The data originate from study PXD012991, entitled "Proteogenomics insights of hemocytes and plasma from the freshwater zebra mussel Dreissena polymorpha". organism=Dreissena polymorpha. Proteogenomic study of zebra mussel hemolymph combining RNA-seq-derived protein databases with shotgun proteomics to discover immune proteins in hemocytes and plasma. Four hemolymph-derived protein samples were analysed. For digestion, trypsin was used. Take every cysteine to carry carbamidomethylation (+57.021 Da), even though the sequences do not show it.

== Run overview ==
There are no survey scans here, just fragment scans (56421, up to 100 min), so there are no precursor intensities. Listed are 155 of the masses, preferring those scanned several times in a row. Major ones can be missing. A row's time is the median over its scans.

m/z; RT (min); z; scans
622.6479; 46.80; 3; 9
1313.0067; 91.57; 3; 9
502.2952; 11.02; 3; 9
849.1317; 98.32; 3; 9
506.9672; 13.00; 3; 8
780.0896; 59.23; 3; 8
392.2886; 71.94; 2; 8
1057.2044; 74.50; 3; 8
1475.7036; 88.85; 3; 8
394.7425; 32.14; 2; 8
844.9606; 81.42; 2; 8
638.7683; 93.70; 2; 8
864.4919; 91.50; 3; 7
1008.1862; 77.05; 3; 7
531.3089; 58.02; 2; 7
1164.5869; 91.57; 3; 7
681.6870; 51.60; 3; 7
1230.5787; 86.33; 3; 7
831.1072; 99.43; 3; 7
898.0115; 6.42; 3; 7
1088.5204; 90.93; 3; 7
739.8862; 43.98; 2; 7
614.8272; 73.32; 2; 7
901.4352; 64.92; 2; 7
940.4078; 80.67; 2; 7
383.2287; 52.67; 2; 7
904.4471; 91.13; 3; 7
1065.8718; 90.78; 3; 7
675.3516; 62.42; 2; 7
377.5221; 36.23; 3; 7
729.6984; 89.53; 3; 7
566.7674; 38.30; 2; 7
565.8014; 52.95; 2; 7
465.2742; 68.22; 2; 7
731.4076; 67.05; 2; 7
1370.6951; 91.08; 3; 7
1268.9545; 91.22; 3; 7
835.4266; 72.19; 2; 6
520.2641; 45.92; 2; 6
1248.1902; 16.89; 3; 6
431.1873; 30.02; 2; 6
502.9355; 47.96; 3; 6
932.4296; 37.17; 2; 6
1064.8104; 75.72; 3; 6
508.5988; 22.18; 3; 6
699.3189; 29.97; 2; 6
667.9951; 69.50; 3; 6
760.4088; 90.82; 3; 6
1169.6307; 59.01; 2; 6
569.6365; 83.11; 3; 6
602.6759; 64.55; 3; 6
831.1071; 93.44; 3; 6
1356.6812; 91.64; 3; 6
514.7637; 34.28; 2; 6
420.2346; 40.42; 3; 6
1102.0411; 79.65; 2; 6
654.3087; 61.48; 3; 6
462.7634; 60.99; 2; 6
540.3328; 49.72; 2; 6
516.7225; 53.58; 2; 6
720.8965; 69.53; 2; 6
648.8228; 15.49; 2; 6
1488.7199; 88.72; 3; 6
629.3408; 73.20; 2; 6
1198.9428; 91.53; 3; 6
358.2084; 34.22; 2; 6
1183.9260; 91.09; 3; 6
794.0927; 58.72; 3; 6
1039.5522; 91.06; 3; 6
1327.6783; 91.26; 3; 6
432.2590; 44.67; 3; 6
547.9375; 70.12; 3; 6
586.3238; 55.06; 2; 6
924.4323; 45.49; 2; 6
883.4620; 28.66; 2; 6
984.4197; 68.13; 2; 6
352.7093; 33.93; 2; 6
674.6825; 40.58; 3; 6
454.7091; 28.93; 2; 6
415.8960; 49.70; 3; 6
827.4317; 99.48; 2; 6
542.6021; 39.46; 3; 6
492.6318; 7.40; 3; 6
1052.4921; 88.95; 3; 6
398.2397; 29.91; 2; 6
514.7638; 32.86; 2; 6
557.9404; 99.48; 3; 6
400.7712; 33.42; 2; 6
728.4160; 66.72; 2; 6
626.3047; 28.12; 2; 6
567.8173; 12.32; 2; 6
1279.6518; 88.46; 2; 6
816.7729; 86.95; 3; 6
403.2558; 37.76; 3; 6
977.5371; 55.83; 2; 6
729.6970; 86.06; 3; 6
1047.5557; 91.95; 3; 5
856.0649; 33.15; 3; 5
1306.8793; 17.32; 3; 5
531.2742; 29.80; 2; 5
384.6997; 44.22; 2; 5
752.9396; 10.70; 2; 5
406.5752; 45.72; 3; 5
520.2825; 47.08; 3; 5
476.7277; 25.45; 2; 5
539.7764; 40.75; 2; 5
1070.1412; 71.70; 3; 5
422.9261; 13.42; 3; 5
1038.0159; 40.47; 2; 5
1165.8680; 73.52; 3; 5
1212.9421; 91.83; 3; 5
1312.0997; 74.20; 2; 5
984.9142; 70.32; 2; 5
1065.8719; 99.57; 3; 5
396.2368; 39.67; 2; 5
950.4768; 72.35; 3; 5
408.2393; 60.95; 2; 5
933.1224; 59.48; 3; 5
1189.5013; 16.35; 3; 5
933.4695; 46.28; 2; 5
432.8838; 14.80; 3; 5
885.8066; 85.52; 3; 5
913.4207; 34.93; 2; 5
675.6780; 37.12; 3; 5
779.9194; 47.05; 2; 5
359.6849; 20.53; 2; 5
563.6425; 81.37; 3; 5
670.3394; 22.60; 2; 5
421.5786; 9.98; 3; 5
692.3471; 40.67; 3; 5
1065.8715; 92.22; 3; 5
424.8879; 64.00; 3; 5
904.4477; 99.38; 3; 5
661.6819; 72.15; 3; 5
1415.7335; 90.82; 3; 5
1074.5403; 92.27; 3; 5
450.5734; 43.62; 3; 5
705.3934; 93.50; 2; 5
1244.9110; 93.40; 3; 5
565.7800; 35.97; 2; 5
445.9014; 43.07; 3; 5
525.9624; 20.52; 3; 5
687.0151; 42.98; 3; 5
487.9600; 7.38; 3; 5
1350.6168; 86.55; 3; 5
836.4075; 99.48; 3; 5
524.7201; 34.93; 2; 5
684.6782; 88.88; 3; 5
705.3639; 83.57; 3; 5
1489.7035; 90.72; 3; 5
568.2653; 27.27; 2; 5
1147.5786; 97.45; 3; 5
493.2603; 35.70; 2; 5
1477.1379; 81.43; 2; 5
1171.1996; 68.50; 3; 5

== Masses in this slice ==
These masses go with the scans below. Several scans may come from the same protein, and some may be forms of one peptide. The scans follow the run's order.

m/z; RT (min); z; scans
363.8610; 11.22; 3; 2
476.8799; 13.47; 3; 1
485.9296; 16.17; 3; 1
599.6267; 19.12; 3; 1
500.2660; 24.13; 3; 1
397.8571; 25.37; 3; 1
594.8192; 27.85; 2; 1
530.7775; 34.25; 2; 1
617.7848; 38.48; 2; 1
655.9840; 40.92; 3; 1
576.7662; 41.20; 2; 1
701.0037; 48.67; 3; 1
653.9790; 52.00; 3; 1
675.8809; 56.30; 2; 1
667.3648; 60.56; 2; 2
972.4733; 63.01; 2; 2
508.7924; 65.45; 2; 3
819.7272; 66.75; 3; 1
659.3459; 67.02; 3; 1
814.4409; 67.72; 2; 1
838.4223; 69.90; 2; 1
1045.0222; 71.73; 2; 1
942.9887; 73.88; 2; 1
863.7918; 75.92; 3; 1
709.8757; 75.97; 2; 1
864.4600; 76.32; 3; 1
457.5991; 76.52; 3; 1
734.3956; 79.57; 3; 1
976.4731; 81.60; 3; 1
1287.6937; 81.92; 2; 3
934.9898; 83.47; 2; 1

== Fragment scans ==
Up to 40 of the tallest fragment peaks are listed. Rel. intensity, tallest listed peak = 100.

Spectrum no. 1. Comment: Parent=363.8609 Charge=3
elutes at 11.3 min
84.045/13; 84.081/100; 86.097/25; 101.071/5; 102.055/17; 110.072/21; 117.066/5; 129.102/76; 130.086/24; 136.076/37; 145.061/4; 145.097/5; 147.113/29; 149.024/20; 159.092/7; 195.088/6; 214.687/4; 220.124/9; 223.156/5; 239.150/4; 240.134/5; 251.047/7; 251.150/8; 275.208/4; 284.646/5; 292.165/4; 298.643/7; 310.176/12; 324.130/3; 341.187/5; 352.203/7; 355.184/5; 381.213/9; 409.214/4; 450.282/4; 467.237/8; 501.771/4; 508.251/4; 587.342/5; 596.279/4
Proposed peptide: SGKGHELAYK
Assignment confidence: confident, 99%
From: Propionyl-CoA carboxylase alpha chain, mitochondrial (DPMN_138067, A0A9D4JEA1)
Ions assigned:
y1: 147.113
y2: 310.176
y3: 381.213
y7^2: 409.214
y9^2: 501.771
b2: 145.061
b5: 467.237
b6: 596.279
b6^2: 298.643
b7^2: 355.184
y1-H2O: 129.102
y1-NH3: 130.086
y2-H2O: 292.165
a2: 117.066
internal-GHE: 324.130
imm. E-H2O: 84.045
imm. K-NH3: 84.081
imm. L/I: 86.097
imm. E: 102.055
imm. H: 110.072
imm. Y: 136.076

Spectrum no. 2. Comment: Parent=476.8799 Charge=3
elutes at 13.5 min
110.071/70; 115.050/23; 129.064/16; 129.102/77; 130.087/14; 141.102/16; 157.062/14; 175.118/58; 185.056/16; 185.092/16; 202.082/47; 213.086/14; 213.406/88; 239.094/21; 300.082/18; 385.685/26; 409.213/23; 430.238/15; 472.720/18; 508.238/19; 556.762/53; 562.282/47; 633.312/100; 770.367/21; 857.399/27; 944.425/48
Proposed peptide: SNDPASSHSHFSR
Assignment confidence: confident, 99%
From: G-protein coupled receptors family 1 profile domain-containing protein (DPMN_116975, A0A9D4KP62)
Ions assigned:
y1: 175.118
y3: 409.213
y5: 633.312
y6: 770.367
y6^2: 385.685
y7: 857.399
y8: 944.425
y8^2: 472.720
y9^2: 508.238
y10^2: 556.762
b2: 202.082
b2-NH3: 185.056
b3-NH3: 300.082
internal-DP-CO: 185.092
internal-DP: 213.086
imm. H: 110.071

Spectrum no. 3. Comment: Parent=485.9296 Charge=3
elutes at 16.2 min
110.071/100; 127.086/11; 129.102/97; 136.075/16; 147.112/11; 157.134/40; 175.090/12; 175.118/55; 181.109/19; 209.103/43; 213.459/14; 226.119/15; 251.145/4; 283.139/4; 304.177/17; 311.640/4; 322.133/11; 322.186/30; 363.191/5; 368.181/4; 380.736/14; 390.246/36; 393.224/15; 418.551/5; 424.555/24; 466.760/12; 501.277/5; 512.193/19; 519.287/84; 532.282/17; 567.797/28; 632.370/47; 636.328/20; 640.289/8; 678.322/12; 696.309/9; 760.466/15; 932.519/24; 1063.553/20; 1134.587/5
Proposed peptide: AIHAMGDKIESKR
Assignment confidence: confident, 99%
From: Propionyl-CoA carboxylase alpha chain, mitochondrial (DPMN_138067, A0A9D4JEA1)
Ions assigned:
y1: 175.118
y3: 390.246
y4: 519.287
y5: 632.370
y6: 760.466
y6^2: 380.736
y8: 932.519
y8^2: 466.760
y9: 1063.553
y9^2: 532.282
y10: 1134.587
y10^2: 567.797
y11^2: 636.328
y11^3: 424.555
b3: 322.186
b4: 393.224
b7: 696.309
y4-H2O: 501.277
y4-H2O^2: 251.145
b3-H2O: 304.177
a2: 157.134
internal-HA-CO: 181.109
internal-HA: 209.103
imm. H: 110.071

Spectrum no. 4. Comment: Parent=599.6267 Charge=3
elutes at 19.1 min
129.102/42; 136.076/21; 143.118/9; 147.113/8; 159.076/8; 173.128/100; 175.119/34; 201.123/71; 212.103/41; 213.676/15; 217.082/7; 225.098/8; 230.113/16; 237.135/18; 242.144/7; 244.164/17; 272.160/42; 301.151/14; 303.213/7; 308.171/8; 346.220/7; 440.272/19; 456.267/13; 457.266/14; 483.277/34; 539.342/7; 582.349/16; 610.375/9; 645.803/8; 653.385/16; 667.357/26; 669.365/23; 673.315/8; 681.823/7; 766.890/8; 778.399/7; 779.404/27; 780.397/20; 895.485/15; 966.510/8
Proposed peptide: TVAVHSEADSM[+15.9949]AVHK[+43.0058]R
Assignment confidence: possible, 40%
From: Propionyl-CoA carboxylase alpha chain, mitochondrial (DPMN_138067, A0A9D4JEA1), if the peptide is right
Ions assigned:
y1: 175.119
y2: 346.220
y3: 483.277
y3^2: 242.144
y4: 582.349
y5: 653.385
b2: 201.123
b3: 272.160
a2: 173.128
a3: 244.164
internal-SE: 217.082
internal-HS: 225.098
internal-VH: 237.135
internal-AVH: 308.171

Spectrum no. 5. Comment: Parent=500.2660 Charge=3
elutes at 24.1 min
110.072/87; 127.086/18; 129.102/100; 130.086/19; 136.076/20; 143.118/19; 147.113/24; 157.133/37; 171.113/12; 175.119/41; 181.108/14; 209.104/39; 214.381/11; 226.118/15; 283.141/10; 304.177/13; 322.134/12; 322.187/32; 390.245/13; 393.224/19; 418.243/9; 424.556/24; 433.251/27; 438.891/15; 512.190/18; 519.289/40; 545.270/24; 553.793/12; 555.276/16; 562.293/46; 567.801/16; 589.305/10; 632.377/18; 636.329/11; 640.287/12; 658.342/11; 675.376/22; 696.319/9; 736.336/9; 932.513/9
Proposed peptide: AIHAMGDKIESK[+43.0058]R
Assignment confidence: possible, 45%
Competing matches: AIHAMGDK[+43.0058]IESKR [unlikely, 35%]
From: Propionyl-CoA carboxylase alpha chain, mitochondrial (DPMN_138067, A0A9D4JEA1)
Ions assigned for the leading candidate:
y1: 175.119
y3: 433.251
y4: 562.293
y5: 675.376
y10^2: 589.305
y11^3: 438.891
b3: 322.187
b4: 393.224
b7: 696.319
y4-NH3: 545.270
y5-NH3: 658.342
b3-H2O: 304.177
a2: 157.133
internal-HA-CO: 181.108
internal-HA: 209.104
imm. H: 110.072

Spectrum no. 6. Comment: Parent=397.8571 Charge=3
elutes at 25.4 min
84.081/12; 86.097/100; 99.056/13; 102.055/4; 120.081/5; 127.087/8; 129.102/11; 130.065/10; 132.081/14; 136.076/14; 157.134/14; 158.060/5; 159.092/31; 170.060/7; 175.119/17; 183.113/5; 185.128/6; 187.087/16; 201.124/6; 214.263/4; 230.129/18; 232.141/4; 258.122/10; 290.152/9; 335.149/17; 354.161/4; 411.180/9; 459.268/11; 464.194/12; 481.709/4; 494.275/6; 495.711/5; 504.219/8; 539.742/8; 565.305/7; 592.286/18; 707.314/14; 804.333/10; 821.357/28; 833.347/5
Proposed peptide: IAWNDKECR
Assignment confidence: confident, 99%
From: Propionyl-CoA carboxylase alpha chain, mitochondrial (DPMN_138067, A0A9D4JEA1)
Ions assigned:
y1: 175.119
y2: 335.149
y3: 464.194
y4: 592.286
y5: 707.314
y5^2: 354.161
y6: 821.357
y6^2: 411.180
y7^2: 504.219
y8^2: 539.742
b2: 185.128
y6-NH3: 804.333
y7-NH3^2: 495.711
a2: 157.134
internal-AW-CO: 230.129
internal-AW: 258.122
imm. K-NH3: 84.081
imm. L/I: 86.097
imm. E: 102.055
imm. W: 159.092

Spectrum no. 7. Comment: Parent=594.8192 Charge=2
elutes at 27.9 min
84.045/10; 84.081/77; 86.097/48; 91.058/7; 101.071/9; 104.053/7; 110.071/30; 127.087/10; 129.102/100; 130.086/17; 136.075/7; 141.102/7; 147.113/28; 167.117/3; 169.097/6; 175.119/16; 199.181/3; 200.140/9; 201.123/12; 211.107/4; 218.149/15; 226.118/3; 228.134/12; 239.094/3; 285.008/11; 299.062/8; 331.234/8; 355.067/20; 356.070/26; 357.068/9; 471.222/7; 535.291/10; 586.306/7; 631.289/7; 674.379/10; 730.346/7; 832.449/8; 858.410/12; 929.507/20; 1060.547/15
Proposed peptide: KMGDQAVQLAK
Assignment confidence: probable, 90%
From: Propionyl-CoA carboxylase alpha chain, mitochondrial (DPMN_138067, A0A9D4JEA1)
Ions assigned:
y1: 147.113
y2: 218.149
y3: 331.234
y9: 929.507
y10: 1060.547
b6: 631.289
b7: 730.346
b8: 858.410
y1-H2O: 129.102
y1-NH3: 130.086
y2-H2O: 200.140
y2-NH3: 201.123
p-NH3^2: 586.306
imm. Q-NH3: 84.045
imm. K-NH3: 84.081
imm. L/I: 86.097
imm. Q: 101.071
imm. M: 104.053

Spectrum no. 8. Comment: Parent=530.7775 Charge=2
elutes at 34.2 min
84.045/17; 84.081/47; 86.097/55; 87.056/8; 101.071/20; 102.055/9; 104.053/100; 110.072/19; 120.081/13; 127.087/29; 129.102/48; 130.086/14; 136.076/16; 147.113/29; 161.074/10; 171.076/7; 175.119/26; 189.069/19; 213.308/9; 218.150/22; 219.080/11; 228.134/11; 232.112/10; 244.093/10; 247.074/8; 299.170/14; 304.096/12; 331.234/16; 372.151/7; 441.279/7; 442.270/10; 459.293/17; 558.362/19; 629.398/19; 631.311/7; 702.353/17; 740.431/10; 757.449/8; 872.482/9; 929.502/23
Against scan 7, this peptide measures about 128.08 Da lighter. Shared peaks include scan 7's y1, y2, y3 and y9.
Proposed peptide: MGDQAVQLAK
Assignment confidence: confident, 99%
From: Propionyl-CoA carboxylase alpha chain, mitochondrial (DPMN_138067, A0A9D4JEA1)
Ions assigned:
y1: 147.113
y2: 218.150
y3: 331.234
y4: 459.293
y5: 558.362
y6: 629.398
y8: 872.482
y9: 929.502
b2: 189.069
b3: 304.096
y1-H2O: 129.102
y1-NH3: 130.086
y4-H2O: 441.279
y4-NH3: 442.270
y7-NH3: 740.431
a2: 161.074
internal-VQ: 228.134
internal-DQ: 244.093
internal-QAV: 299.170
internal-GDQA: 372.151
imm. Q-NH3: 84.045
imm. K-NH3: 84.081
imm. L/I: 86.097
imm. Q: 101.071
imm. M: 104.053

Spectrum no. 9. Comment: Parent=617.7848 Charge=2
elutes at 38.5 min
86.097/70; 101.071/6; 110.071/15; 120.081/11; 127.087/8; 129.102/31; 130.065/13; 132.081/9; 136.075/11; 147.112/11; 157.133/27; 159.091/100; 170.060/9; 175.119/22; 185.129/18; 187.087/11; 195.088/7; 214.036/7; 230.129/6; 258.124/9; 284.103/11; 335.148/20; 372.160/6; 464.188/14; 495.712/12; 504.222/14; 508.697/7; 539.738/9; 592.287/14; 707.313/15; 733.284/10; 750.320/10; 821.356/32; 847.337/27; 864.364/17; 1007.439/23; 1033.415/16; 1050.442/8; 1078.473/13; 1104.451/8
Proposed peptide: no confident match

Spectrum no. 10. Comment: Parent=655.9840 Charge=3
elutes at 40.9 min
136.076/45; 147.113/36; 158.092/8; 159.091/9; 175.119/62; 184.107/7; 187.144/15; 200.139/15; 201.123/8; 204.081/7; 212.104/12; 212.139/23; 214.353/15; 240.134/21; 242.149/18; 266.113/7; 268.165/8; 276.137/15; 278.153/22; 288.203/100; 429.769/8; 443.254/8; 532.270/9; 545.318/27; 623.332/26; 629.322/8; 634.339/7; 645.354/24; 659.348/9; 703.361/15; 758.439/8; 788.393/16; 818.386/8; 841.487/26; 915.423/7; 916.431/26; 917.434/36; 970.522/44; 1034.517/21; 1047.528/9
Proposed peptide: LQKGEFDTEEENPAVMK as its M+1 isotope
Assignment confidence: probable, 90%
From: MIF4G domain-containing protein (DPMN_091574, A0A9D4R036)
Ions assigned:
y1: 147.113
y2: 278.153
y5: 545.318
y6: 659.348
y7: 788.393
y8: 917.434
b2: 242.149
internal-PAV: 268.165

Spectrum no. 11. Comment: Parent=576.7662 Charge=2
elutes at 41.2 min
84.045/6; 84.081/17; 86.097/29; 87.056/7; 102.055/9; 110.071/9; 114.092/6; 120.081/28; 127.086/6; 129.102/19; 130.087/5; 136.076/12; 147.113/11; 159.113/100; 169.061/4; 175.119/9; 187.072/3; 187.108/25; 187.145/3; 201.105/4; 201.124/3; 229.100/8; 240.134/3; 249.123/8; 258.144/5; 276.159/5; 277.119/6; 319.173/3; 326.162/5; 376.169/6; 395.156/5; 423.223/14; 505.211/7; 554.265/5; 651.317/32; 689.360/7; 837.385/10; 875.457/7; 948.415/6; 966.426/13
Proposed peptide: SVEGEPMFEK
Assignment confidence: confident, 99%
From: Propionyl-CoA carboxylase alpha chain, mitochondrial (DPMN_138067, A0A9D4JEA1)
Ions assigned:
y1: 147.113
y2: 276.159
y3: 423.223
y4: 554.265
y5: 651.317
y5^2: 326.162
y7: 837.385
y8: 966.426
b2: 187.108
y1-H2O: 129.102
y1-NH3: 130.087
y2-H2O: 258.144
y8-H2O: 948.415
a2: 159.113
internal-EG-H2O: 169.061
internal-EG: 187.072
internal-PM-CO: 201.105
internal-PM: 229.100
internal-FE-CO: 249.123
internal-FE: 277.119
internal-PMF: 376.169
internal-EPMF: 505.211
imm. E-H2O: 84.045
imm. K-NH3: 84.081
imm. E: 102.055
imm. F: 120.081

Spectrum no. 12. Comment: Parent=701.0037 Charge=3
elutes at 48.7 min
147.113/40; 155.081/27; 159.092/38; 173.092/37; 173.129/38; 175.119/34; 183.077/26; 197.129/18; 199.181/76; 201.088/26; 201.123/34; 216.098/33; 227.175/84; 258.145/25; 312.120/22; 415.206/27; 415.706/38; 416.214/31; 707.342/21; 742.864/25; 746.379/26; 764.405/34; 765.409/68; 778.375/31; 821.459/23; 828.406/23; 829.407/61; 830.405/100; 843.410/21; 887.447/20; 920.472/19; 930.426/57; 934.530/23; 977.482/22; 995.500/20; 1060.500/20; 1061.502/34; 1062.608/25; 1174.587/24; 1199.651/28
Proposed peptide: LSSQEAASSFGDDRM[+15.9949]LIEK as its M+1 isotope
Assignment confidence: probable, 90%
From: Propionyl-CoA carboxylase alpha chain, mitochondrial (DPMN_138067, A0A9D4JEA1)
Ions assigned:
y1: 147.113
y12^2: 707.342
y14^2: 778.375
b2: 201.123
b4: 416.214
y2-H2O: 258.145
y14-CH4SO^2: 746.379
a2: 173.129

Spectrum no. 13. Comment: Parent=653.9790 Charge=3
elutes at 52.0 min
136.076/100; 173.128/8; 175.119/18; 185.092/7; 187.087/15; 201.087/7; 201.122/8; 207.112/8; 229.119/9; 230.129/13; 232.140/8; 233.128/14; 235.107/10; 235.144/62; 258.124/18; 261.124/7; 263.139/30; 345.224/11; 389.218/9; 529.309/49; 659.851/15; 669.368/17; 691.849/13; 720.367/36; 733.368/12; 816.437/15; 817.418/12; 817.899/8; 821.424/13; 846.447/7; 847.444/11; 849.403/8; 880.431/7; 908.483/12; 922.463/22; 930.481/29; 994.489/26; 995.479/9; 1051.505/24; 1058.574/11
Proposed peptide: VYAEDPYKNFGM[+15.9949]PSIGR
Assignment confidence: confident, 99%
From: Propionyl-CoA carboxylase alpha chain, mitochondrial (DPMN_138067, A0A9D4JEA1)
Ions assigned:
y1: 175.119
y2: 232.140
y3: 345.224
y5: 529.309
y7: 733.368
y8: 880.431
y12^2: 691.849
y15^2: 849.403
b2: 263.139
y7-CH4SO: 669.368
y8-CH4SO: 816.437
y9-CH4SO: 930.481
y10-CH4SO: 1058.574
y12-CH4SO^2: 659.851
a2: 235.144
internal-SI-CO: 173.128
internal-PS: 185.092
internal-AE: 201.087
internal-SI: 201.122
internal-YA-CO: 207.112
internal-PY-CO: 233.128
internal-YA: 235.107
internal-PY: 261.124
internal-PYK: 389.218
imm. Y: 136.076

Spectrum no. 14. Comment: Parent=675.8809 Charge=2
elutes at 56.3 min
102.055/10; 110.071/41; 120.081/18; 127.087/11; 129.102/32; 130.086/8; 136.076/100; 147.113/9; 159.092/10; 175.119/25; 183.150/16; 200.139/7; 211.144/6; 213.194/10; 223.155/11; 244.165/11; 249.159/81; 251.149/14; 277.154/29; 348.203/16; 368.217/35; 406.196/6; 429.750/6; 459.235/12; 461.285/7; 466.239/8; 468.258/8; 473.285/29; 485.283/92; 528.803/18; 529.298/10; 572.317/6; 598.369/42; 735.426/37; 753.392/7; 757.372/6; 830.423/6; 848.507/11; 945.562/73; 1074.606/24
Proposed peptide: YIEPLHIPNVR
Assignment confidence: confident, 99%
From: Propionyl-CoA carboxylase alpha chain, mitochondrial (DPMN_138067, A0A9D4JEA1)
Ions assigned:
y1: 175.119
y4: 485.283
y5: 598.369
y6: 735.426
y6^2: 368.217
y7: 848.507
y8: 945.562
y8^2: 473.285
y9: 1074.606
b2: 277.154
b3: 406.196
b6: 753.392
y4-NH3: 468.258
y9-H2O^2: 528.803
y9-NH3^2: 529.298
a2: 249.159
internal-PL-CO: 183.150
internal-PL: 211.144
internal-LH-CO: 223.155
internal-LH: 251.149
internal-PLH: 348.203
internal-PLHI: 461.285
imm. E: 102.055
imm. H: 110.071
imm. Y: 136.076

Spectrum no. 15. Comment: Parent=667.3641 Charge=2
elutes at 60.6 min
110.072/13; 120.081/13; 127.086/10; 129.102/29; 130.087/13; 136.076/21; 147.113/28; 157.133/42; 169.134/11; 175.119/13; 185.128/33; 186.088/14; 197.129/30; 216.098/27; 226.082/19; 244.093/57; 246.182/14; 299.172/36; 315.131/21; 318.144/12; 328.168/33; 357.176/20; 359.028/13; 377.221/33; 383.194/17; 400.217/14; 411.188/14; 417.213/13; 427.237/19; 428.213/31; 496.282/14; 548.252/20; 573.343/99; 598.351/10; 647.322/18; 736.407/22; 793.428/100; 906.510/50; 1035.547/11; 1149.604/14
Proposed peptide: LANEIGYPVMVK
Assignment confidence: confident, 99%
From: Propionyl-CoA carboxylase alpha chain, mitochondrial (DPMN_138067, A0A9D4JEA1)
Ions assigned:
y1: 147.113
y2: 246.182
y3: 377.221
y5: 573.343
y6: 736.407
y7: 793.428
y8: 906.510
y9: 1035.547
y10: 1149.604
b2: 185.128
b3: 299.172
b4: 428.213
y1-H2O: 129.102
y1-NH3: 130.087
b4-NH3: 411.188
a2: 157.133
a4: 400.217
internal-PV-CO: 169.134
internal-AN: 186.088
internal-PV: 197.129
internal-NE-CO: 216.098
internal-NE-H2O: 226.082
internal-NE: 244.093
internal-ANE: 315.131
internal-GYP: 318.144
internal-PVM: 328.168
internal-NEI: 357.176
internal-GYPV: 417.213
internal-PVMV: 427.237
imm. Y: 136.076

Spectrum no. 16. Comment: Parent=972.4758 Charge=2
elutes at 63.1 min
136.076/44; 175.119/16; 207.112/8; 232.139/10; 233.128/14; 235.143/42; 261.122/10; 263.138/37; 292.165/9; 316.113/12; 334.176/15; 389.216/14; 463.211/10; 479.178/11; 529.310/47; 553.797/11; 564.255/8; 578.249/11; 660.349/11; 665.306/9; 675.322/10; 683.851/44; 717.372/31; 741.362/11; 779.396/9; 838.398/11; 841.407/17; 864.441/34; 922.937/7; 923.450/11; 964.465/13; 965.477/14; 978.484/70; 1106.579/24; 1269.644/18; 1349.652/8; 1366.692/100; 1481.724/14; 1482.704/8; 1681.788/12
Compared with scan 13, this peptide measures about 15.98 Da lighter. Recurring here: that scan's b2, y1, y2 and y5. Moved by the same mass, divided by the ion's charge: that scan's y8 to 864.441, y12^2 to 683.851, y15^2 to 841.407.
Proposed peptide: VYAEDPYKNFGMPSIGR
Assignment confidence: probable, 90%
From: Propionyl-CoA carboxylase alpha chain, mitochondrial (DPMN_138067, A0A9D4JEA1)
Ions assigned:
y1: 175.119
y2: 232.139
y5: 529.310
y6: 660.349
y7: 717.372
y8: 864.441
y9: 978.484
y10: 1106.579
y10^2: 553.797
y11: 1269.644
y12: 1366.692
y12^2: 683.851
y13: 1481.724
y13^2: 741.362
y15: 1681.788
y15^2: 841.407
y16^2: 922.937
b2: 263.138
b3: 334.176
b5: 578.249
a2: 235.143
internal-PY-CO: 233.128
internal-PY: 261.122
internal-YK: 292.165
internal-AED: 316.113
internal-PYK: 389.216
internal-YAED: 479.178
imm. Y: 136.076

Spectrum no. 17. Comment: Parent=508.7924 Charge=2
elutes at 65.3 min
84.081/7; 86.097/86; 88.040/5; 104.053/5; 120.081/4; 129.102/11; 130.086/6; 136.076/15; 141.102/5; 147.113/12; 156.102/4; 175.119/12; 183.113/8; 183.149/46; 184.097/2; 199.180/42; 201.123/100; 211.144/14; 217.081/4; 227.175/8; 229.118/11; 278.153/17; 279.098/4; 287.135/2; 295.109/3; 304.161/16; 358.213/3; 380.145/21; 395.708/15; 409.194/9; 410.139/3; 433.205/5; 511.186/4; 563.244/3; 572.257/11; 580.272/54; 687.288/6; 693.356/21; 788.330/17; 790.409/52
Proposed peptide: IIPIFEER
Assignment confidence: confident, 99%
From: alpha-L-fucosidase (DPMN_005267, A0A9D4RWN6)
Ions assigned:
y1: 175.119
y2: 304.161
y3: 433.205
y4: 580.272
y5: 693.356
y6: 790.409
y6^2: 395.708
b2: 227.175
y2-NH3: 287.135
y4-NH3: 563.244
a2: 199.180
internal-IP-CO: 183.149
internal-IP: 211.144
internal-PIF: 358.213
imm. L/I: 86.097
imm. F: 120.081
Probable second peptide in the scan: DLTDYMMK (2+), giving y1 147.113, b2 229.118, y2 278.153, y3 409.194, y4 572.257, y5 687.288, y6 788.330

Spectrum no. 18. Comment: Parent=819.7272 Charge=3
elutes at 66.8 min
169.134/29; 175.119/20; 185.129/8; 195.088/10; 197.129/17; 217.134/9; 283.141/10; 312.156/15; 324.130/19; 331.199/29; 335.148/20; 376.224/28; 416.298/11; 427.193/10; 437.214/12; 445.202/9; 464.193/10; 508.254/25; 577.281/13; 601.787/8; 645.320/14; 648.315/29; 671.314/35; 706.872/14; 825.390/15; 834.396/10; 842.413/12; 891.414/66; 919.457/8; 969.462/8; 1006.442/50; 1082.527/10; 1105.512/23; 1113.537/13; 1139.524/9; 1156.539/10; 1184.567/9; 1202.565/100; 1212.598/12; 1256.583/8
Proposed peptide: GHELAYK[+43.0058]QADVPVDGWALECR
Assignment confidence: probable, 90%
From: Propionyl-CoA carboxylase alpha chain, mitochondrial (DPMN_138067, A0A9D4JEA1)
Ions assigned:
y1: 175.119
y2: 335.148
y3: 464.193
y4: 577.281
y5: 648.315
y6: 834.396
y7: 891.414
y8: 1006.442
y9: 1105.512
y10: 1202.565
y10^2: 601.787
b2: 195.088
b3: 324.130
b4: 437.214
b5: 508.254
b6: 671.314
b7: 842.413
b10: 1156.539
b7-NH3: 825.390
b10-NH3: 1139.524
internal-VP-CO: 169.134
internal-LA: 185.129
internal-VP: 197.129
internal-DVP: 312.156

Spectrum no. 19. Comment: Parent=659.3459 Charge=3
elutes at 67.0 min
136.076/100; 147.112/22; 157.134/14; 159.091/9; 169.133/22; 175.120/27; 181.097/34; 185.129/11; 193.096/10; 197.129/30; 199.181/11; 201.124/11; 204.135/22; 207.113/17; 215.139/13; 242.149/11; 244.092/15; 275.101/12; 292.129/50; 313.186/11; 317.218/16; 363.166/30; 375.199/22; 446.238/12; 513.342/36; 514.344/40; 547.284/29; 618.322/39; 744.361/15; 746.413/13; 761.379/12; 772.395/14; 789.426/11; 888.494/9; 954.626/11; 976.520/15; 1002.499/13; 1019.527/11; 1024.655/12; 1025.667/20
Relative to scan 15, this peptide measures about 642.30 Da heavier. Shared peaks include scan 15's b2 and y1. Shifted by that mass: that scan's y2 to 888.494 (y10 here), y3 to 1019.527 (y11 here).
Proposed peptide: LANEIGYPVMVK[+43.0058]ATAGGGGK
Assignment confidence: probable, 90%
From: Propionyl-CoA carboxylase alpha chain, mitochondrial (DPMN_138067, A0A9D4JEA1)
Ions assigned:
y1: 147.112
y2: 204.135
y5: 375.199
y6: 446.238
y7: 547.284
y8: 618.322
y9: 789.426
y10: 888.494
y11: 1019.527
b2: 185.129
b7: 761.379
y9-NH3: 772.395
y11-NH3: 1002.499
b7-NH3: 744.361
a2: 157.134
internal-PV-CO: 169.133
internal-PV: 197.129
internal-NE: 244.092
imm. Y: 136.076

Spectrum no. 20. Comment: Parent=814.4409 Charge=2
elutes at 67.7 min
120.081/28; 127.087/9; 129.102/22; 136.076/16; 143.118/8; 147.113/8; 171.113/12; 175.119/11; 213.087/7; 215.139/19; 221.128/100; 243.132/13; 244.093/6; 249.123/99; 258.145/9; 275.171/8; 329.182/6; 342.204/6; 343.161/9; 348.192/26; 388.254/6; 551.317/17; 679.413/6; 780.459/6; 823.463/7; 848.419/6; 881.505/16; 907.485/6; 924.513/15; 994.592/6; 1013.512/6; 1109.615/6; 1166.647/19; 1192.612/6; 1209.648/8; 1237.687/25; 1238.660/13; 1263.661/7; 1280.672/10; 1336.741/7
Proposed peptide: no reliable match

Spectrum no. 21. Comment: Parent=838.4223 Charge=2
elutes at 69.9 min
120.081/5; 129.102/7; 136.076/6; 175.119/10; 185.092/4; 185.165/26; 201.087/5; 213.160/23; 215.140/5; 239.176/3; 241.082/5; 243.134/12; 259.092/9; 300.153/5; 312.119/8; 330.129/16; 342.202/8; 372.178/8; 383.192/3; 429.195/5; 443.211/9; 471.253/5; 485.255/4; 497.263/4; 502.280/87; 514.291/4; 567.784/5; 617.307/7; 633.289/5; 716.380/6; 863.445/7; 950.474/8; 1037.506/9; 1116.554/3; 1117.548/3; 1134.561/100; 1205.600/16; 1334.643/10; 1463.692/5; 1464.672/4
Proposed peptide: VLEEAPSSFVDPVMR
Assignment confidence: confident, 99%
From: Propionyl-CoA carboxylase alpha chain, mitochondrial (DPMN_138067, A0A9D4JEA1)
Ions assigned:
y1: 175.119
y4: 502.280
y5: 617.307
y6: 716.380
y7: 863.445
y8: 950.474
y9: 1037.506
y10: 1134.561
y10^2: 567.784
y11: 1205.600
y12: 1334.643
y13: 1463.692
b2: 213.160
b3: 342.202
y4-NH3: 485.255
y10-H2O: 1116.554
a2: 185.165
internal-PS: 185.092
internal-EA: 201.087
internal-LE-CO: 215.140
internal-EE-H2O: 241.082
internal-LE: 243.134
internal-EE: 259.092
internal-EEA-H2O: 312.119
internal-EEA: 330.129
internal-LEE: 372.178
internal-LEEA: 443.211
internal-PSSFVD: 633.289
imm. F: 120.081
y10-H2O 13C: 1117.548

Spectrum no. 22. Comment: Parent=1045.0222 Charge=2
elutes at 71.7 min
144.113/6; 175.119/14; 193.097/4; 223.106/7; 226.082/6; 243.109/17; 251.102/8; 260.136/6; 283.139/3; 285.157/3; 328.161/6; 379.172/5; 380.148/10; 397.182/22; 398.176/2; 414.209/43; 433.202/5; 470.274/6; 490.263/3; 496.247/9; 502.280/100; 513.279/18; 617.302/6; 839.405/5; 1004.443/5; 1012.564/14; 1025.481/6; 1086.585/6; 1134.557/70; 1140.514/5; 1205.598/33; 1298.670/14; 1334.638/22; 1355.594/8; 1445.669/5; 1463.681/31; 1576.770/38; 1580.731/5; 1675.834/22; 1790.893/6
Relative to scan 21, the neutral mass is about 413.20 Da heavier. The peaks in common include scan 21's y1, y4, y5, y10, y11, y12 and y13.
Proposed peptide: NQK[+43.0058]VLEEAPSSFVDPVMR
Assignment confidence: probable, 90%
From: Propionyl-CoA carboxylase alpha chain, mitochondrial (DPMN_138067, A0A9D4JEA1)
Ions assigned:
y1: 175.119
y4: 502.280
y5: 617.302
y10: 1134.557
y11: 1205.598
y12: 1334.638
y13: 1463.681
y14: 1576.770
y15: 1675.834
b2: 243.109
b3: 414.209
b4: 513.279
y13-H2O: 1445.669
b2-NH3: 226.082
b3-NH3: 397.182
b4-NH3: 496.247

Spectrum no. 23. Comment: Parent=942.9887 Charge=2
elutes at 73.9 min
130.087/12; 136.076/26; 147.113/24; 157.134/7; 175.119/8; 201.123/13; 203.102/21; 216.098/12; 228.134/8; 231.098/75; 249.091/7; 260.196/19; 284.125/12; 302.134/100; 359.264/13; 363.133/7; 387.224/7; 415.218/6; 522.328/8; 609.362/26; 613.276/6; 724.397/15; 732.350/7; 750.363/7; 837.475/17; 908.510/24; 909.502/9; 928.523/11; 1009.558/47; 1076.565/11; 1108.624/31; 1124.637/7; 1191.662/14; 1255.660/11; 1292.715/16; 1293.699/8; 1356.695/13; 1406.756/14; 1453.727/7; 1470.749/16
Proposed peptide: TEALNTM[+15.9949]VTALDSYVIK
Assignment confidence: confident, 99%
From: Propionyl-CoA carboxylase alpha chain, mitochondrial (DPMN_138067, A0A9D4JEA1)
Ions assigned:
y1: 147.113
y2: 260.196
y3: 359.264
y4: 522.328
y5: 609.362
y7: 837.475
y8: 908.510
y9: 1009.558
y10: 1108.624
y11: 1255.660
y12: 1356.695
y13: 1470.749
b2: 231.098
b3: 302.134
b4: 415.218
y1-NH3: 130.087
y11-CH4SO: 1191.662
y12-CH4SO: 1292.715
y13-CH4SO: 1406.756
y13-NH3: 1453.727
b3-H2O: 284.125
b6-NH3: 613.276
a2: 203.102
a4: 387.224
internal-VT: 201.123
internal-NT: 216.098
internal-LN: 228.134
internal-TM[+15.9949]: 249.091
internal-NTM[+15.9949]: 363.133
imm. Y: 136.076

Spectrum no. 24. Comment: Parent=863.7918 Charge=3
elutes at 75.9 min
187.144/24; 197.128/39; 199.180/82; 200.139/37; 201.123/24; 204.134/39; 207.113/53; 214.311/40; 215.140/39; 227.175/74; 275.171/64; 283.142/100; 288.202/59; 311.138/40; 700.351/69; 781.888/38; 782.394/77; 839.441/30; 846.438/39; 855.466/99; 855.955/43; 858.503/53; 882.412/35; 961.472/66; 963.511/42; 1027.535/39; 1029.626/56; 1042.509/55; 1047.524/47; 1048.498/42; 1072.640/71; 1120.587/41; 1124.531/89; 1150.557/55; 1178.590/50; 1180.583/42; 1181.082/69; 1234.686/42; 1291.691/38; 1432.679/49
Proposed peptide: LQVEHPITEMITGIDIVHQM[+15.9949]LR
Assignment confidence: probable, 90%
From: Propionyl-CoA carboxylase alpha chain, mitochondrial (DPMN_138067, A0A9D4JEA1)
Ions assigned:
y2: 288.202
y5: 700.351
y8: 1027.535
b10: 1178.590
b11: 1291.691
b15^2: 839.441
y6-NH3: 782.394
y11-CH4SO: 1234.686

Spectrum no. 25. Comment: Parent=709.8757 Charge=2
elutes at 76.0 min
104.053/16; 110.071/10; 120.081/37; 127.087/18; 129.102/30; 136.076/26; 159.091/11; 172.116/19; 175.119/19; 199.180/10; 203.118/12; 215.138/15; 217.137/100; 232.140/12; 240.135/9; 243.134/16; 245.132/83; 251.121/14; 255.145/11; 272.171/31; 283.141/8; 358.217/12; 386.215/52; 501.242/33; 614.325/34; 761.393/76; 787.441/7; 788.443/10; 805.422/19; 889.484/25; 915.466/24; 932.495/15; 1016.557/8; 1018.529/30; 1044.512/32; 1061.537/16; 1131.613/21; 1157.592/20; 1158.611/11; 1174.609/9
Proposed peptide: MLIEK[+43.0058]FIDNPR
Assignment confidence: probable, 90%
From: Propionyl-CoA carboxylase alpha chain, mitochondrial (DPMN_138067, A0A9D4JEA1)
Ions assigned:
y1: 175.119
y2: 272.171
y3: 386.215
y4: 501.242
y5: 614.325
y6: 761.393
y7: 932.495
y8: 1061.537
b2: 245.132
b3: 358.217
b6: 805.422
y2-NH3: 255.145
y7-NH3: 915.466
y8-NH3: 1044.512
y9-NH3: 1157.592
a2: 217.137
internal-IE-CO: 215.138
internal-IE: 243.134
imm. M: 104.053
imm. F: 120.081

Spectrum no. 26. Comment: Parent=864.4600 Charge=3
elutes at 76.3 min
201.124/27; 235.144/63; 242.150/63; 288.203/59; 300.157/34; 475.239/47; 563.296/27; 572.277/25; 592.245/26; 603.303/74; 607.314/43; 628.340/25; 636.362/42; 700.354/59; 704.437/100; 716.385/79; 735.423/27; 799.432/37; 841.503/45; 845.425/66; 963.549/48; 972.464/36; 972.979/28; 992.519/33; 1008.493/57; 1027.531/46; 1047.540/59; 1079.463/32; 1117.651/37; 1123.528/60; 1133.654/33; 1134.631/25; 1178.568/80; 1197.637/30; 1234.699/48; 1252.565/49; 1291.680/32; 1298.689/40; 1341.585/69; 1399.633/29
Proposed peptide: LQVEHPITEMITGIDIVHQM[+15.9949]LR as its M+2 isotope
Assignment confidence: confident, 99%
From: Propionyl-CoA carboxylase alpha chain, mitochondrial (DPMN_138067, A0A9D4JEA1)
Ions assigned:
y2: 288.203
y4: 563.296
y5: 700.354
y6: 799.432
y8: 1027.531
y10: 1197.637
y11: 1298.689
b2: 242.150
b5: 607.314
b9: 1047.540
b10: 1178.568
b11: 1291.680
y6-CH4SO: 735.423
internal-PITEM: 572.277

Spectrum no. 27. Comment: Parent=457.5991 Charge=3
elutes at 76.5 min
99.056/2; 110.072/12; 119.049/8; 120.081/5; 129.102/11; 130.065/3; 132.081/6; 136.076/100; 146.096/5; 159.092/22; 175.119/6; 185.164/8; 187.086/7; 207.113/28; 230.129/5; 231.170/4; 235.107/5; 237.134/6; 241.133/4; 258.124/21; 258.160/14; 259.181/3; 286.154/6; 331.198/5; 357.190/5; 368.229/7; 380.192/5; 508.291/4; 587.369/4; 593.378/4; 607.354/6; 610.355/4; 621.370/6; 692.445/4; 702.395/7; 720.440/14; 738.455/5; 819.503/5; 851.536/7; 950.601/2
Proposed peptide: YAWVLKLEHVL
Assignment confidence: confident, 99%
From: alpha-L-fucosidase (DPMN_005267, A0A9D4RWN6)
Ions assigned:
y2: 231.170
y3: 368.229
y5: 610.355
y6: 738.455
y7: 851.536
y8: 950.601
b2: 235.107
y6-H2O: 720.440
a2: 207.113
internal-AW-CO: 230.129
internal-HV: 237.134
internal-AW: 258.124
internal-WV-CO: 258.160
internal-WV: 286.154
internal-AWV: 357.190
internal-LEH: 380.192
internal-KLEH: 508.291
imm. H: 110.072
imm. Y: 136.076
imm. W: 159.092

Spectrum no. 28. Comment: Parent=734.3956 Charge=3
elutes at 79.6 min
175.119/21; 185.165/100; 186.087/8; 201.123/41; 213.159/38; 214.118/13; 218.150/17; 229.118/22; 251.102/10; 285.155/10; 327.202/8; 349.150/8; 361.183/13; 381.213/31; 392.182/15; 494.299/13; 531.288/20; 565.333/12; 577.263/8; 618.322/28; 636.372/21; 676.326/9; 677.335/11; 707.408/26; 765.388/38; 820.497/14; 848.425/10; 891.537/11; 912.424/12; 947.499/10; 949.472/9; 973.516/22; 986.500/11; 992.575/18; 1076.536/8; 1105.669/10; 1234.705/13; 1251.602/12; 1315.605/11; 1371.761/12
Proposed peptide: VLSETEK[+43.0058]HELTALAAALYAK
Assignment confidence: probable, 85%
Competing matches: [+43.0058]-VLSETEKHELTALAAALYAK [unlikely, 5%]
From: Propionyl-CoA carboxylase alpha chain, mitochondrial (DPMN_138067, A0A9D4JEA1)
Ions assigned for the leading candidate:
y2: 218.150
y3: 381.213
y4: 494.299
y5: 565.333
y6: 636.372
y7: 707.408
y8: 820.497
y9: 891.537
y10: 992.575
y11: 1105.669
y12: 1234.705
y13: 1371.761
b2: 213.159
y2-NH3: 201.123
y18-NH3^2: 986.500
b8-H2O: 949.472
a2: 185.165
internal-AAA: 214.118
internal-ALAA: 327.202

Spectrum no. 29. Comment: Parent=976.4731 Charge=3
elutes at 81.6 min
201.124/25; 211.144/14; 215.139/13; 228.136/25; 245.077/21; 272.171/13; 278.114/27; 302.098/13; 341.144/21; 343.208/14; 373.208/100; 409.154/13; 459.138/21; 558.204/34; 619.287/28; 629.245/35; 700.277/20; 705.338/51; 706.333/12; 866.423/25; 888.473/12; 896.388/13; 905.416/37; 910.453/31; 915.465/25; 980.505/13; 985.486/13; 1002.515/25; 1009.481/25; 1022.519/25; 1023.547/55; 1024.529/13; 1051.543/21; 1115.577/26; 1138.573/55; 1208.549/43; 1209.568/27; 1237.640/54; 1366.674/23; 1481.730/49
Proposed peptide: YHGTVFPISIMDEQVAQLNDYMPEK as its M+2 isotope
Assignment confidence: probable, 90%
From: Propionyl-CoA carboxylase alpha chain, mitochondrial (DPMN_138067, A0A9D4JEA1)
Ions assigned:
y3: 373.208
y7: 896.388
y8: 1009.481
y10: 1208.549
b6: 705.338
b8: 915.465
b9: 1002.515
b10: 1115.577

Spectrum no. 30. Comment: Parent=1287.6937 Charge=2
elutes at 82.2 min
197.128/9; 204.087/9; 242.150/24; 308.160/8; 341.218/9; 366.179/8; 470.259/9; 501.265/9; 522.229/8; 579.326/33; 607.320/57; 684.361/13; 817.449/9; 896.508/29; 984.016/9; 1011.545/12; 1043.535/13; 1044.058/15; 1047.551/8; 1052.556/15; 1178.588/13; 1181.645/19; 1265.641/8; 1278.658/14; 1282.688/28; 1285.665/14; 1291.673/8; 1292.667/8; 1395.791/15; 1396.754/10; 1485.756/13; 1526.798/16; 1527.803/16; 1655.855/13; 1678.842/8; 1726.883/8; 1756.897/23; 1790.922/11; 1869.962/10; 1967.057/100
Proposed peptide: LQVEHPITEMITGIDIVHQMLR as its M+1 isotope
Assignment confidence: probable, 90%
From: Propionyl-CoA carboxylase alpha chain, mitochondrial (DPMN_138067, A0A9D4JEA1)
Ions assigned:
y5: 684.361
y7: 896.508
y8: 1011.545
y10: 1181.645
y11: 1282.688
y12: 1395.791
y13: 1526.798
y14: 1655.855
y15: 1756.897
y16: 1869.962
y17: 1967.057
y17^2: 984.016
y18^2: 1052.556
b2: 242.150
b3: 341.218
b4: 470.259
b5: 607.320
b7: 817.449
b9: 1047.551
b10: 1178.588
b11: 1291.673
b16: 1790.922
y18-H2O^2: 1043.535
y18-NH3^2: 1044.058
a5: 579.326
p-NH3^2: 1278.658
internal-VEH: 366.179
b11 13C: 1292.667
y13 13C: 1527.803

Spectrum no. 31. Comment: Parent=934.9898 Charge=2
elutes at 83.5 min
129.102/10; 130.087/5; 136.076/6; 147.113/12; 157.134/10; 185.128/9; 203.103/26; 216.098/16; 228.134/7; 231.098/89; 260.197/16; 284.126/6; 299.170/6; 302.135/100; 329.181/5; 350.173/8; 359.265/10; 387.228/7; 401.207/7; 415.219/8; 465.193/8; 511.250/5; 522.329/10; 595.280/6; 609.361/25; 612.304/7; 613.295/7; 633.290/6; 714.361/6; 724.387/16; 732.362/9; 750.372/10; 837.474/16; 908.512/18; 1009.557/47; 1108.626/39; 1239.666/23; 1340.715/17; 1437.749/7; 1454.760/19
Against scan 23, this peptide measures about 16.00 Da lighter. Shared peaks include that scan's y2, y3, y4, y5, y7, y8, y9 and y10. Moved by the same mass: that scan's y11 to 1239.666, y12 to 1340.715, y13 to 1454.760.
Proposed peptide: TEALNTMVTALDSYVIK
Assignment confidence: confident, 99%
From: Propionyl-CoA carboxylase alpha chain, mitochondrial (DPMN_138067, A0A9D4JEA1)
Ions assigned:
y1: 147.113
y2: 260.197
y3: 359.265
y4: 522.329
y5: 609.361
y6: 724.387
y7: 837.474
y8: 908.512
y9: 1009.557
y10: 1108.626
y11: 1239.666
y12: 1340.715
y13: 1454.760
b2: 231.098
b3: 302.135
b4: 415.219
y1-H2O: 129.102
y1-NH3: 130.087
b3-H2O: 284.126
b5-H2O: 511.250
b6-H2O: 612.304
a2: 203.103
internal-AL-CO: 157.134
internal-AL: 185.128
internal-NT: 216.098
internal-LN: 228.134
internal-ALN: 299.170
internal-LNT: 329.181
internal-SYV: 350.173
imm. Y: 136.076

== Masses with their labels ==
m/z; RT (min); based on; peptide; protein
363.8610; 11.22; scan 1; SGKGHELAYK; Propionyl-CoA carboxylase alpha chain, mitochondrial (A0A9D4JEA1)
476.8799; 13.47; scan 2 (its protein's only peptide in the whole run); SNDPASSHSHFSR; G-protein coupled receptors family 1 profile domain-containing protein (A0A9D4KP62) (rests on one peptide)
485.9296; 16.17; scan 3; AIHAMGDKIESKR; Propionyl-CoA carboxylase alpha chain, mitochondrial (A0A9D4JEA1)
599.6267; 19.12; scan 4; TVAVHSEADSM[+15.9949]AVHK[+43.0058]R (only a guess); Propionyl-CoA carboxylase alpha chain, mitochondrial (A0A9D4JEA1), if the peptide is right
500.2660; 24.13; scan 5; AIHAMGDKIESK[+43.0058]R (site uncertain); Propionyl-CoA carboxylase alpha chain, mitochondrial (A0A9D4JEA1)
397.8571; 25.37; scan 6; IAWNDKECR; Propionyl-CoA carboxylase alpha chain, mitochondrial (A0A9D4JEA1)
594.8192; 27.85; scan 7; KMGDQAVQLAK; Propionyl-CoA carboxylase alpha chain, mitochondrial (A0A9D4JEA1)
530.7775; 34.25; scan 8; MGDQAVQLAK; Propionyl-CoA carboxylase alpha chain, mitochondrial (A0A9D4JEA1)
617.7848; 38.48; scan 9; unlabelled; -
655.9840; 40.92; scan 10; LQKGEFDTEEENPAVMK as its M+1 isotope; MIF4G domain-containing protein (A0A9D4R036)
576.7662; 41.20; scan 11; SVEGEPMFEK; Propionyl-CoA carboxylase alpha chain, mitochondrial (A0A9D4JEA1)
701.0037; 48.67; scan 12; LSSQEAASSFGDDRM[+15.9949]LIEK as its M+1 isotope; Propionyl-CoA carboxylase alpha chain, mitochondrial (A0A9D4JEA1)
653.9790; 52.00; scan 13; VYAEDPYKNFGM[+15.9949]PSIGR; Propionyl-CoA carboxylase alpha chain, mitochondrial (A0A9D4JEA1)
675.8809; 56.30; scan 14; YIEPLHIPNVR; Propionyl-CoA carboxylase alpha chain, mitochondrial (A0A9D4JEA1)
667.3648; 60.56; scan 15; LANEIGYPVMVK; Propionyl-CoA carboxylase alpha chain, mitochondrial (A0A9D4JEA1)
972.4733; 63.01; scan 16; VYAEDPYKNFGMPSIGR; Propionyl-CoA carboxylase alpha chain, mitochondrial (A0A9D4JEA1)
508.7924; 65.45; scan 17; IIPIFEER; alpha-L-fucosidase (A0A9D4RWN6)
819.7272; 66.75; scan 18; GHELAYK[+43.0058]QADVPVDGWALECR; Propionyl-CoA carboxylase alpha chain, mitochondrial (A0A9D4JEA1)
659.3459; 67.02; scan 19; LANEIGYPVMVK[+43.0058]ATAGGGGK; Propionyl-CoA carboxylase alpha chain, mitochondrial (A0A9D4JEA1)
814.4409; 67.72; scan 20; unlabelled; -
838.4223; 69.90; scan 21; VLEEAPSSFVDPVMR; Propionyl-CoA carboxylase alpha chain, mitochondrial (A0A9D4JEA1)
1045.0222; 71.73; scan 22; NQK[+43.0058]VLEEAPSSFVDPVMR; Propionyl-CoA carboxylase alpha chain, mitochondrial (A0A9D4JEA1)
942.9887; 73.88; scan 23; TEALNTM[+15.9949]VTALDSYVIK; Propionyl-CoA carboxylase alpha chain, mitochondrial (A0A9D4JEA1)
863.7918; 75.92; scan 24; LQVEHPITEMITGIDIVHQM[+15.9949]LR; Propionyl-CoA carboxylase alpha chain, mitochondrial (A0A9D4JEA1)
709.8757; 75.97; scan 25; MLIEK[+43.0058]FIDNPR; Propionyl-CoA carboxylase alpha chain, mitochondrial (A0A9D4JEA1)
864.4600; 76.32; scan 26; LQVEHPITEMITGIDIVHQM[+15.9949]LR as its M+2 isotope; Propionyl-CoA carboxylase alpha chain, mitochondrial (A0A9D4JEA1)
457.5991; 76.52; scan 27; YAWVLKLEHVL; alpha-L-fucosidase (A0A9D4RWN6)
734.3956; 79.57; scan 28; VLSETEK[+43.0058]HELTALAAALYAK (site uncertain); Propionyl-CoA carboxylase alpha chain, mitochondrial (A0A9D4JEA1)
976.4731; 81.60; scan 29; YHGTVFPISIMDEQVAQLNDYMPEK as its M+2 isotope; Propionyl-CoA carboxylase alpha chain, mitochondrial (A0A9D4JEA1)
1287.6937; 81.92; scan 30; LQVEHPITEMITGIDIVHQMLR as its M+1 isotope; Propionyl-CoA carboxylase alpha chain, mitochondrial (A0A9D4JEA1)
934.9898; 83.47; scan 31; TEALNTMVTALDSYVIK; Propionyl-CoA carboxylase alpha chain, mitochondrial (A0A9D4JEA1)

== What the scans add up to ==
- Scans 1, 3, 5, 6, 7, 8, 11, 12, 13, 14, 15, 16, 18, 19, 21, 22, 23, 24, 25, 26, 28, 29, 30 and 31: 19 peptides of Propionyl-CoA carboxylase alpha chain, mitochondrial (DPMN_138067, A0A9D4JEA1). These scans cover residues 27-36, 141-153, 179-198, 202-210, 215-239, 267-284, 286-296, 325-387, 391-401, 431-447, 487-506 and 600-624 of its 699 residues. Scan 4 may belong here too.
- Scans 17 and 27: 2 peptides of alpha-L-fucosidase (DPMN_005267, A0A9D4RWN6). These scans cover residues 13-20 and 125-135 of its 135 residues.